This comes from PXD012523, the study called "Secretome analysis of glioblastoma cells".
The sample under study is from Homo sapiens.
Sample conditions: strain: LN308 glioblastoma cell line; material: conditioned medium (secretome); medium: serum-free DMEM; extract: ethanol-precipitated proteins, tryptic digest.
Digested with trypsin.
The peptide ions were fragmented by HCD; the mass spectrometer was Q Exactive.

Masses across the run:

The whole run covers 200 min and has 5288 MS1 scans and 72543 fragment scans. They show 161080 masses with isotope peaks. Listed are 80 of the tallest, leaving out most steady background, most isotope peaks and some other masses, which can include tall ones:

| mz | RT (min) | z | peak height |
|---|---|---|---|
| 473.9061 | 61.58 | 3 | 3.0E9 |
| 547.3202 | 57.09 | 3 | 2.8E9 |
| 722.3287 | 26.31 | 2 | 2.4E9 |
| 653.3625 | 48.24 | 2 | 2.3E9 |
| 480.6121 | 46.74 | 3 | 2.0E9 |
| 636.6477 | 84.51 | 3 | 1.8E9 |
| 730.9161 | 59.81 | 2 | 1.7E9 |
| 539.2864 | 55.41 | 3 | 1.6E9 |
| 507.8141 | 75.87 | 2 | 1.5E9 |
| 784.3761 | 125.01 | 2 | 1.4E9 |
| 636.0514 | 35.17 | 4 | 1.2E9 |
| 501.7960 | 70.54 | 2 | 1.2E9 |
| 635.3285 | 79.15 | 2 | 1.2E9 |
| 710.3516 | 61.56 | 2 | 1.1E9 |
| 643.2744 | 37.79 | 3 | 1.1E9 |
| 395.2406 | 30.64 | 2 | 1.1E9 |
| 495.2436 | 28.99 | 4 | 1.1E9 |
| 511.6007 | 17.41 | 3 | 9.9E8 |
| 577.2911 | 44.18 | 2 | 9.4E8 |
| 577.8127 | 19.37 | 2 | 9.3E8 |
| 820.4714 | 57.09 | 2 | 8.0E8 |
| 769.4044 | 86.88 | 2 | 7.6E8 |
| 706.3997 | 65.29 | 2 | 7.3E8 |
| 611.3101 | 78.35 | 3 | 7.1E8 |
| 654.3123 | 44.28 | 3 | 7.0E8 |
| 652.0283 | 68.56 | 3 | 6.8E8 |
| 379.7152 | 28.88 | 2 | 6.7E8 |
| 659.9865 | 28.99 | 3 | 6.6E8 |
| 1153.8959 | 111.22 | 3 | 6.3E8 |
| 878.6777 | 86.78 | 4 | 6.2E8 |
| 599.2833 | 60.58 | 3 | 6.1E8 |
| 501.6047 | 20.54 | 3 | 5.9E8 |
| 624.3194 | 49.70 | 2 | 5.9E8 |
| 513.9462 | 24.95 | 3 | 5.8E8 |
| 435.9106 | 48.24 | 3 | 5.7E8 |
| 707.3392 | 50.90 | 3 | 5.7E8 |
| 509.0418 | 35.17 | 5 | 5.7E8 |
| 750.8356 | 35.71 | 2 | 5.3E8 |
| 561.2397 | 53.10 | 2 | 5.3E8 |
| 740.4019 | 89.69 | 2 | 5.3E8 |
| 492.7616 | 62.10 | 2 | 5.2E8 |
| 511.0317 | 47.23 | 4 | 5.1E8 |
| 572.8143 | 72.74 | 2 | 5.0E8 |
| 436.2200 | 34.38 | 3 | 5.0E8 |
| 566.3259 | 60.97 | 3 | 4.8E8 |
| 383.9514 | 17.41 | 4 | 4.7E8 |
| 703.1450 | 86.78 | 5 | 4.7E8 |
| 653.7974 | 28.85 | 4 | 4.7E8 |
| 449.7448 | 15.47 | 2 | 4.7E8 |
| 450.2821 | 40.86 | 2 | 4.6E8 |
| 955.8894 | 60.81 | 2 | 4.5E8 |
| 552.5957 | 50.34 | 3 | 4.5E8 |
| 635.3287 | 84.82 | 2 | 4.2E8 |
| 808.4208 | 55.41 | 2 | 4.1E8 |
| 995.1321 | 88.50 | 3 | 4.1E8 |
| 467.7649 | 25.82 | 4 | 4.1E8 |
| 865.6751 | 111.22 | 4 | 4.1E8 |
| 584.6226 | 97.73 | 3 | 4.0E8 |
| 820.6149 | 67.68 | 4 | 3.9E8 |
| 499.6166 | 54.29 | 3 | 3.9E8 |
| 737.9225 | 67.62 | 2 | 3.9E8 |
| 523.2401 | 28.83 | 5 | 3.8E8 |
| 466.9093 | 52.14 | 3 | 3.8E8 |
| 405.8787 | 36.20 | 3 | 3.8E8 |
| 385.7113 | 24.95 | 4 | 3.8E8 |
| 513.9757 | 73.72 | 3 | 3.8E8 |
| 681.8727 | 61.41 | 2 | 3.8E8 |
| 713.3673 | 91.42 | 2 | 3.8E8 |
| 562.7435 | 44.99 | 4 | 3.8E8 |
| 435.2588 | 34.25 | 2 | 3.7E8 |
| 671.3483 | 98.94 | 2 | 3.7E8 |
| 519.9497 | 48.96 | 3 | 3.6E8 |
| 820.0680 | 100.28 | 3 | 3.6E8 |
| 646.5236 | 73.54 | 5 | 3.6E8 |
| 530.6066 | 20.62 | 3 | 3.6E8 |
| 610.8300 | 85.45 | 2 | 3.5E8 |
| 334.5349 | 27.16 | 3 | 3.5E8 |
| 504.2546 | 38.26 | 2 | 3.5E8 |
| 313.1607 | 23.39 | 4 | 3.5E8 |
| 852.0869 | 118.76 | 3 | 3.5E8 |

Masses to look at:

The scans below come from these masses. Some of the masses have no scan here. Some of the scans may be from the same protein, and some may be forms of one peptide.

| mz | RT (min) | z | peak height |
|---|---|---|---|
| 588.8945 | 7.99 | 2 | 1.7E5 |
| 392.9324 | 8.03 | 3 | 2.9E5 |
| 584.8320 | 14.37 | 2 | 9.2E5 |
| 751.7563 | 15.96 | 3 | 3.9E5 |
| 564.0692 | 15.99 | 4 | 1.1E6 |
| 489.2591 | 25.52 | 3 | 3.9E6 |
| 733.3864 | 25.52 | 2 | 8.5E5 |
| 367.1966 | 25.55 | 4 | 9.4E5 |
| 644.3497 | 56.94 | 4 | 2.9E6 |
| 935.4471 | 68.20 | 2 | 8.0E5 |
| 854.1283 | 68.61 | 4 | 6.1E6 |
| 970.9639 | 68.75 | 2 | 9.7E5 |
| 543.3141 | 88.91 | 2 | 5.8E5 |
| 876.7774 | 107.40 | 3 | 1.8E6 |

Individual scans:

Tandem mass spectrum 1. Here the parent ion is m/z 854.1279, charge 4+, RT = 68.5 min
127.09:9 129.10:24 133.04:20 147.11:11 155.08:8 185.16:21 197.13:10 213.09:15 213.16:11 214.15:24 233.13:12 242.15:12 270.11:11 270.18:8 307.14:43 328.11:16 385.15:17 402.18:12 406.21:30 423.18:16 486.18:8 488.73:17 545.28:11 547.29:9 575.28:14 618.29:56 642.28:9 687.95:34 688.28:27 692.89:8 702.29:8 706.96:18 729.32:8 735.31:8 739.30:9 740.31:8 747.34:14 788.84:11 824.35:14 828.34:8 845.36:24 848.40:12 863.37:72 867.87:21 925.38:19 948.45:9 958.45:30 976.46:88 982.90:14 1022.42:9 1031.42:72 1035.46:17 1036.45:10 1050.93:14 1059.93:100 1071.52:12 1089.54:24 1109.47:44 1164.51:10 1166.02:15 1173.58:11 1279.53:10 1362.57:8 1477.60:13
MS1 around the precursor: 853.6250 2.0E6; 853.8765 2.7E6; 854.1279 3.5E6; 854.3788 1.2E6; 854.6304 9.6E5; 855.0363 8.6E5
Labelled peaks: -
Top hit: no peptide assigned

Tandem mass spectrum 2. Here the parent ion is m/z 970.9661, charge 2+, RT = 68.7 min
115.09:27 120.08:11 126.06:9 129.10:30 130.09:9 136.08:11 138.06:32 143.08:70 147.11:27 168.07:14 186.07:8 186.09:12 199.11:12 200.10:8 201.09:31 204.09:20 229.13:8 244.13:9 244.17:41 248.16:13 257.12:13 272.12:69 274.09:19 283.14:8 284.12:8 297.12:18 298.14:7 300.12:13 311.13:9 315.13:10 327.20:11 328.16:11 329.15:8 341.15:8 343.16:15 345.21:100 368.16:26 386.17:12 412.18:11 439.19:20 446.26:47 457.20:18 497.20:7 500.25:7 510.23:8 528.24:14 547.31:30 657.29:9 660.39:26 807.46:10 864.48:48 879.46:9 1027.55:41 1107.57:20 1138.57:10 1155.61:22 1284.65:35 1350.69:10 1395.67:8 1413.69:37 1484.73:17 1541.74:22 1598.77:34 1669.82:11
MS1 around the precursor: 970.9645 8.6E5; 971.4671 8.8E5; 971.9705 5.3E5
Labelled peaks: 147.11 (y1+), 248.16 (y2+), 345.21 (y3+), 446.26 (y4+), 547.31 (y5+), 660.39 (y6+), 807.46 (y7+), 864.48 (y8+), 1027.55 (y9+), 1155.61 (y10+), 1284.65 (y11+), 1413.69 (y12+), 1484.73 (y13+), 1541.74 (y14+), 1598.77 (y15+), 1669.82 (y16+), 143.08 (b2+), 272.12 (b3+), 343.16 (b4+), 457.20 (b6+), 528.24 (b7+), 657.29 (b8+), 129.10 (y1-H2O+), 130.09 (y1-NH3+), 327.20 (y3-H2O+), 1138.57 (y10-NH3+), 1395.67 (y12-H2O+), 439.19 (b6-H2O+), 510.23 (b7-H2O+), 115.09 (a2+), 244.13 (a3+), 500.25 (a7+), 199.11 (internal-TP), 201.09 (internal-AE), 257.12 (internal-AGGA), 315.13 (internal-EAGG), 329.15 (internal-AEAG), 120.08 (imm(F)), 136.08 (imm(Y))
Top hit: AAEAGGAEEQYGFLTTPTK (confidence 99%)
Source protein: Microtubule-associated protein 1B (MAP1B, P46821)

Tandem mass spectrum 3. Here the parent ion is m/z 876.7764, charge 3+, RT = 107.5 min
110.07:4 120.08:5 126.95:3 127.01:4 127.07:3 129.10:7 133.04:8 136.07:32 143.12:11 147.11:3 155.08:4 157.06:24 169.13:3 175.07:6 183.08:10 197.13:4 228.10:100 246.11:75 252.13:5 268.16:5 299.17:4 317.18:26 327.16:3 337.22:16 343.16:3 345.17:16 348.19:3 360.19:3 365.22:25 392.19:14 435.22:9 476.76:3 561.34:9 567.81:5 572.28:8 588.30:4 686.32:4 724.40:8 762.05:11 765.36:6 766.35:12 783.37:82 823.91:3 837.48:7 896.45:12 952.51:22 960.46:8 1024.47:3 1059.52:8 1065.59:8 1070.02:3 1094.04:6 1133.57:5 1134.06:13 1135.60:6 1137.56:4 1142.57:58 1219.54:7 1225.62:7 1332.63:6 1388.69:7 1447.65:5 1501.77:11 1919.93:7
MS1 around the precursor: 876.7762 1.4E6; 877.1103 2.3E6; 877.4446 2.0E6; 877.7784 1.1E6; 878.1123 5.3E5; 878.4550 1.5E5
Labelled peaks: 147.11 (y1+), 348.19 (y3+), 435.22 (y4+), 572.28 (y5+), 686.32 (y6+), 783.37 (y7+), 392.19 (y7++), 896.45 (y8+), 1059.52 (y9+), 1219.54 (y10+), 1332.63 (y11+), 1447.65 (y12+), 1919.93 (y16+), 960.46 (y16++), 1094.04 (y19++), 1142.57 (y20++), 175.07 (b2+), 246.11 (b3+), 345.17 (b4+), 129.10 (y1-H2O+), 765.36 (y7-H2O+), 766.35 (y7-NH3+), 1133.57 (y20-H2O++), 1134.06 (y20-NH3++), 157.06 (b2-H2O+), 228.10 (b3-H2O+), 327.16 (b4-H2O+), 317.18 (a4+), 155.08 (internal-PG), 169.13 (internal-VP-CO), 197.13 (internal-VP), 252.13 (internal-PPG), 268.16 (internal-AVP), 360.19 (internal-PVY), 365.22 (internal-AVPP), 561.34 (internal-PPGLPV), 588.30 (internal-PVYLD), 110.07 (imm(H)), 133.04 (imm(C(cam))), 136.07 (imm(Y))
Top hit: SSAVPPGLPVYLDLC[Carbamidomethyl]YIPNHSNSK (confidence 99%)
Source protein: Microtubule-associated protein 1B (MAP1B, P46821)

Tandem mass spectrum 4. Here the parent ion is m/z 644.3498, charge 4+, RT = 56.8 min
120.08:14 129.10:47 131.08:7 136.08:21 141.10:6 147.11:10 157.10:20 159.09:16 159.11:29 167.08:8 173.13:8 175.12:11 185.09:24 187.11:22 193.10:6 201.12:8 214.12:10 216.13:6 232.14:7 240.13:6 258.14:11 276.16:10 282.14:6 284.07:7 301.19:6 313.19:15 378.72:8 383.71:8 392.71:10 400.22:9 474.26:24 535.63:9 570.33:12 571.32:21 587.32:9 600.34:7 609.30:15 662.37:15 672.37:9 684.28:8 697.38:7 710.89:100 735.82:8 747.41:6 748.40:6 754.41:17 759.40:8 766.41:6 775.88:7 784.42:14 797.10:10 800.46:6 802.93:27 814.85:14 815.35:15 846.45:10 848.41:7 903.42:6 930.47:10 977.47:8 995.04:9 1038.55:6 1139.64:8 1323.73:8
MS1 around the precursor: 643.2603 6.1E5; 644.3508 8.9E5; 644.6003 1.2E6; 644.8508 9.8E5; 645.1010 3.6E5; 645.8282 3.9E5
Labelled peaks: 175.12 (y1+), 474.26 (y4+), 571.32 (y5+), 672.37 (y6+), 800.46 (y7+), 1139.64 (y10+), 570.33 (y10++), 1323.73 (y12+), 662.37 (y12++), 710.89 (y13++), 754.41 (y14++), 802.93 (y15++), 535.63 (y15+++), 846.45 (y16++), 995.04 (y19++), 1038.55 (y20++), 187.11 (b2+), 159.11 (a2+), 157.10 (internal-SP-CO), 167.08 (internal-SP-H2O), 173.13 (internal-SL-CO), 185.09 (internal-SP), 201.12 (internal-SL), 216.13 (internal-SK), 240.13 (internal-EK-H2O), 258.14 (internal-EK), 282.14 (internal-PSP), 313.19 (internal-PSK), 400.22 (internal-SPSK)
Top hit: VSPSKSPSLSPSPPSPLEKTPLGER (confidence 99%)
Source protein: Microtubule-associated protein 1B (MAP1B, P46821)

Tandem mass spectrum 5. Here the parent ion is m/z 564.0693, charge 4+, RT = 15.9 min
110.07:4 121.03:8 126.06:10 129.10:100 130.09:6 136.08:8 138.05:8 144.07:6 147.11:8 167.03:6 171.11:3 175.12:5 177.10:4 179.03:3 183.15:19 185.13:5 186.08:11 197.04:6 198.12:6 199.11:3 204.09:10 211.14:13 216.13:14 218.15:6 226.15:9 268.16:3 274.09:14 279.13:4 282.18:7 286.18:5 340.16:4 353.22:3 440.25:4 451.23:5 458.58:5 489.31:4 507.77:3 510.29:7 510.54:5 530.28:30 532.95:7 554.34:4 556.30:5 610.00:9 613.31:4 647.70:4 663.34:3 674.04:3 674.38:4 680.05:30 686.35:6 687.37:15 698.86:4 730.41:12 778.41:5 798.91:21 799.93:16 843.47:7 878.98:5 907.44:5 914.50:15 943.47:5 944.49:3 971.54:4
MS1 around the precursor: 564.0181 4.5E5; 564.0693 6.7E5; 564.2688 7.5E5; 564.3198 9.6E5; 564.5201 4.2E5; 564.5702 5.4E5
Labelled peaks: 175.12 (y1+), 489.31 (y4+), 778.41 (y7+), 907.44 (y8+), 687.37 (y13++), 458.58 (y13+++), 843.47 (y16++), 878.98 (y17++), 914.50 (y18++), 610.00 (y18+++), 647.70 (y19+++), 680.05 (y20+++), 510.29 (y20++++), 216.13 (b2+), 198.12 (b2-H2O+), 199.11 (b2-NH3+), 282.18 (internal-PLA), 353.22 (internal-PLAA), 440.25 (internal-PLAAS), 510.54 (y20++++ isotope)
Top hit: SKPLAASPKPAGLKESSDKVSR (confidence 99%)
Source protein: Microtubule-associated protein 1B (MAP1B, P46821)

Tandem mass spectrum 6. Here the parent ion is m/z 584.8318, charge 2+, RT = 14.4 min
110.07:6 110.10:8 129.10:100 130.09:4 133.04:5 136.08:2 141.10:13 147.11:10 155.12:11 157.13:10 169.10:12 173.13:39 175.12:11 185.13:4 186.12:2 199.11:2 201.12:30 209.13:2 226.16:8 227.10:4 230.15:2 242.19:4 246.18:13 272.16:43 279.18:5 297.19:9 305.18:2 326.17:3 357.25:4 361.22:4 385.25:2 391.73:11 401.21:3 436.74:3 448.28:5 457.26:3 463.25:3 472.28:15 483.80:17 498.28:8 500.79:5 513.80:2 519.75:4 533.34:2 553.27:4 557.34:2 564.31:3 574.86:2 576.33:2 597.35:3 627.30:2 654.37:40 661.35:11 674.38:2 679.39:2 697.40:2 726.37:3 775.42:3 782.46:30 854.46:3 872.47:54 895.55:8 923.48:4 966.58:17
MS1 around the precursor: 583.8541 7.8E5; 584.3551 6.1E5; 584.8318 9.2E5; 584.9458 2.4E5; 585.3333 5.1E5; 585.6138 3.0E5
Labelled peaks: 147.11 (y1+), 246.18 (y2+), 472.28 (y4+), 775.42 (y7+), 872.47 (y8+), 436.74 (y8++), 500.79 (y9++), 169.10 (b2+), 297.19 (b3+), 923.48 (b9+), 129.10 (y1-H2O+), 130.09 (y1-NH3+), 854.46 (y8-H2O+), 279.18 (b3-H2O+), 141.10 (a2+), 326.17 (internal-PEV), 627.30 (internal-PTTTPE)
Top hit: [Delta:H(2)C(2)]-AAKPTTTPEVK (confidence 75%)
Source protein: Microtubule-associated protein 1B (MAP1B, P46821), if the peptide is right

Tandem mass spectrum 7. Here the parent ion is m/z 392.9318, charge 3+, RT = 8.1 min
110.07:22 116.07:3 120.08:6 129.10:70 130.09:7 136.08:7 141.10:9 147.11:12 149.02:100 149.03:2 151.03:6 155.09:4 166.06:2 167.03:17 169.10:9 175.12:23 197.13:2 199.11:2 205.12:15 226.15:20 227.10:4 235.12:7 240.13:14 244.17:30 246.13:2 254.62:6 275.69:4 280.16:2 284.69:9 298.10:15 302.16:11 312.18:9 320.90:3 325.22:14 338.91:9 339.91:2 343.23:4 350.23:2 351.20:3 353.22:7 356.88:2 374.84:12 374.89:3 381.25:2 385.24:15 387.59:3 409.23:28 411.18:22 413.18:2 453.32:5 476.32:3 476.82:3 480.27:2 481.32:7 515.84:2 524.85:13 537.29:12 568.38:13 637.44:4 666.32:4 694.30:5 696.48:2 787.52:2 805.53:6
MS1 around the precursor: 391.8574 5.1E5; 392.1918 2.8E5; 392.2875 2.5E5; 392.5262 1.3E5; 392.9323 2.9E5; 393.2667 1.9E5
Labelled peaks: 147.11 (y1+), 244.17 (y2+), 343.23 (y3+), 568.38 (y5+), 284.69 (y5++), 696.48 (y6+), 476.32 (y9++), 524.85 (y10++), 350.23 (y10+++), 226.15 (b2+), 515.84 (b10++), 129.10 (y1-H2O+), 130.09 (y1-NH3+), 325.22 (y3-H2O+), 453.32 (y4-H2O+), 351.20 (b4-NH3+), 476.82 (y9++ isotope)
Top hit: KPAALKPKVPK (confidence 99%)
Source protein: Microtubule-associated protein 1B (MAP1B, P46821)
Another precursor seems to contribute: HC[Carbamidomethyl]LPEGAPHR, 3+, precursor 391.86. Ions: 175.12 (y1+), 298.10 (b2+), 312.18 (y2+), 409.23 (y3+), 411.18 (b3+), 480.27 (y4+), 537.29 (y5+), 694.30 (b6+)

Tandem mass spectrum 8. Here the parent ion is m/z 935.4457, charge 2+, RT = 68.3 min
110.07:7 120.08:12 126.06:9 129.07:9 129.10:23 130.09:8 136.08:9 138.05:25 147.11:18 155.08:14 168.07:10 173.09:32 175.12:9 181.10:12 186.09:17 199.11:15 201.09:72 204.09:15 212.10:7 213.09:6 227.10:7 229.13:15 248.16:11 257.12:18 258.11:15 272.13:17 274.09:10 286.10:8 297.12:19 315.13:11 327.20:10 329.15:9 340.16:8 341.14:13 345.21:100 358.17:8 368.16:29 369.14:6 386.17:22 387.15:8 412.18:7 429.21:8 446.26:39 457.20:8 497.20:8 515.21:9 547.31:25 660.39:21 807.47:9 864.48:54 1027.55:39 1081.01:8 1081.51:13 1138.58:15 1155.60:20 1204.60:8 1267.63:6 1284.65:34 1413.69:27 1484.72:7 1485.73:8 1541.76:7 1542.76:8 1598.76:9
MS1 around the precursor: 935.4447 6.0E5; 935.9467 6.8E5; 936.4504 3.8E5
Relative to scan 2, the neutral mass is about 71.04 Da lighter. Shared peaks include that scan's y8+, y9+, y10+, y11+, y12+, y13+, y14+ and y15+. Moved by the same mass: that scan's b3+ to 201.09 (b2+ here), b4+ to 272.13 (b3+ here), b6+ to 386.17 (b5+ here), b7+ to 457.20 (b6+ here).
Labelled peaks: 147.11 (y1+), 248.16 (y2+), 345.21 (y3+), 446.26 (y4+), 547.31 (y5+), 660.39 (y6+), 807.47 (y7+), 864.48 (y8+), 1027.55 (y9+), 1155.60 (y10+), 1284.65 (y11+), 1413.69 (y12+), 1484.72 (y13+), 1541.76 (y14+), 1598.76 (y15+), 201.09 (b2+), 272.13 (b3+), 329.15 (b4+), 386.17 (b5+), 457.20 (b6+), 129.10 (y1-H2O+), 130.09 (y1-NH3+), 327.20 (y3-H2O+), 1138.58 (y10-NH3+), 1267.63 (y11-NH3+), 368.16 (b5-H2O+), 173.09 (a2+), 358.17 (a5+), 429.21 (a6+), 129.07 (internal-AG), 181.10 (internal-TP-H2O), 186.09 (internal-AGG), 199.11 (internal-TP), 257.12 (internal-AGGA), 258.11 (internal-EQ), 315.13 (internal-EAGG), 387.15 (internal-EEQ), 120.08 (imm(F)), 136.08 (imm(Y)), 1542.76 (y14+ isotope)
Top hit: AEAGGAEEQYGFLTTPTK (confidence 99%)
Source protein: Microtubule-associated protein 1B (MAP1B, P46821)

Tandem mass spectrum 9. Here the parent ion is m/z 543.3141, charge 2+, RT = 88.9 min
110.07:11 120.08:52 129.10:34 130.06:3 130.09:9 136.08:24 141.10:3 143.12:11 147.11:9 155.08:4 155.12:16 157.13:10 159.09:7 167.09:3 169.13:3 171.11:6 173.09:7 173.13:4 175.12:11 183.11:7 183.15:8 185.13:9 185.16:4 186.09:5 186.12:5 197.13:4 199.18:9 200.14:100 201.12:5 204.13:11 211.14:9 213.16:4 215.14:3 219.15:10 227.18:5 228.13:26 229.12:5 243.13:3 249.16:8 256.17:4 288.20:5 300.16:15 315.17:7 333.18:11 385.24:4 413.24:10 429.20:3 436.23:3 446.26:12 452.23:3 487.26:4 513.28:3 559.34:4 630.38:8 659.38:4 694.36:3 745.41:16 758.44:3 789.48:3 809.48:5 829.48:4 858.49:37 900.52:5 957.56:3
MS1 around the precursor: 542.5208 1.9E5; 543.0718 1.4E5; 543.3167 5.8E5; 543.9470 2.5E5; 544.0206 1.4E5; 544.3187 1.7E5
Labelled peaks: 147.11 (y1+), 204.13 (y2+), 333.18 (y3+), 446.26 (y4+), 559.34 (y5+), 630.38 (y6+), 745.41 (y7+), 858.49 (y8+), 957.56 (y9+), 228.13 (b2+), 129.10 (y1-H2O+), 130.09 (y1-NH3+), 186.12 (y2-H2O+), 315.17 (y3-H2O+), 200.14 (a2+), 300.16 (internal-LDA), 413.24 (internal-LDAL)
Top hit: [Carbamidomethyl]-AVLDALLEGK (confidence 85%)
Source protein: Microtubule-associated protein 1B (MAP1B, P46821) (or a close relative)

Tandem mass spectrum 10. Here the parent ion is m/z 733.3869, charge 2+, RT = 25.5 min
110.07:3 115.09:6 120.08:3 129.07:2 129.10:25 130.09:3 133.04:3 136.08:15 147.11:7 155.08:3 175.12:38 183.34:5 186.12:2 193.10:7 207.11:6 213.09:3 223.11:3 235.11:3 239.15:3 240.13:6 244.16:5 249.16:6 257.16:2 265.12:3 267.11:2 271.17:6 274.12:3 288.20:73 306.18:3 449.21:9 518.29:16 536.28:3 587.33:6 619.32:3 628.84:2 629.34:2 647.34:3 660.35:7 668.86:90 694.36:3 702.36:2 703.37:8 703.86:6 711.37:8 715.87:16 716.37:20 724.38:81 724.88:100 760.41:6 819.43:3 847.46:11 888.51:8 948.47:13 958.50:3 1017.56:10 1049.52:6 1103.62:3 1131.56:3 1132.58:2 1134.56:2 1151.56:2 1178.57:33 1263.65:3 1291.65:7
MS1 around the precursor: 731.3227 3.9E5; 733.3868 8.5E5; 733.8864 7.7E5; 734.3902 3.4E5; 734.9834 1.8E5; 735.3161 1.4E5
Labelled peaks: 175.12 (y1+), 288.20 (y2+), 518.29 (y4+), 647.34 (y5+), 760.41 (y6+), 888.51 (y7+), 1017.56 (y8+), 587.33 (y9++), 668.86 (y10++), 449.21 (b3+), 819.43 (b6+), 948.47 (b7+), 1049.52 (b8+), 1178.57 (b9+), 1291.65 (b10+), 271.17 (y2-NH3+), 660.35 (y10-NH3++), 265.12 (a2+), 1263.65 (a10+), 724.38 (precursor-H2O++), 724.88 (precursor-NH3++), 136.08 (imm(Y))
Top hit: EYREKIETELR (confidence 99%)
Source protein: 14-3-3 protein zeta/delta (YWHAZ, P63104)

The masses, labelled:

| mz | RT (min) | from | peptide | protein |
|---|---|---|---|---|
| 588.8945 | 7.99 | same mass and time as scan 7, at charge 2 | KPAALKPKVPK | MAP1B |
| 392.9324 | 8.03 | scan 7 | KPAALKPKVPK | MAP1B |
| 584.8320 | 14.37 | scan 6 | [Delta:H(2)C(2)]-AAKPTTTPEVK (uncertain) | MAP1B, if the peptide is right |
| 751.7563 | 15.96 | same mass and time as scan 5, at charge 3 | SKPLAASPKPAGLKESSDKVSR | MAP1B |
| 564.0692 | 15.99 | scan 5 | SKPLAASPKPAGLKESSDKVSR | MAP1B |
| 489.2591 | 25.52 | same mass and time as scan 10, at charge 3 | EYREKIETELR | YWHAZ |
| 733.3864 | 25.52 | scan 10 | EYREKIETELR | YWHAZ |
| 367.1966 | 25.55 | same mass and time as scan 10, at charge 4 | EYREKIETELR | YWHAZ |
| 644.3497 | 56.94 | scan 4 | VSPSKSPSLSPSPPSPLEKTPLGER | MAP1B |
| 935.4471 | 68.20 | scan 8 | AEAGGAEEQYGFLTTPTK | MAP1B |
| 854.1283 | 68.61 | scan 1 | unlabelled | - |
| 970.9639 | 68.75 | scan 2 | AAEAGGAEEQYGFLTTPTK | MAP1B |
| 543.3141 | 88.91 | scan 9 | [Carbamidomethyl]-AVLDALLEGK | MAP1B (or a close relative) |
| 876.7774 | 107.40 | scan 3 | SSAVPPGLPVYLDLC[Carbamidomethyl]YIPNHSNSK | MAP1B |

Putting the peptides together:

- Scans 2, 3, 4, 5, 7, 8 and 9: 7 peptides of Microtubule-associated protein 1B (MAP1B, P46821). These scans cover residues 751-761, 1052-1070, 1251-1275, 2265-2286, 2347-2370 and 2400-2409 of its 2468 residues. 1 of the peptides could also come from a close relative. Scan 6 may belong here too.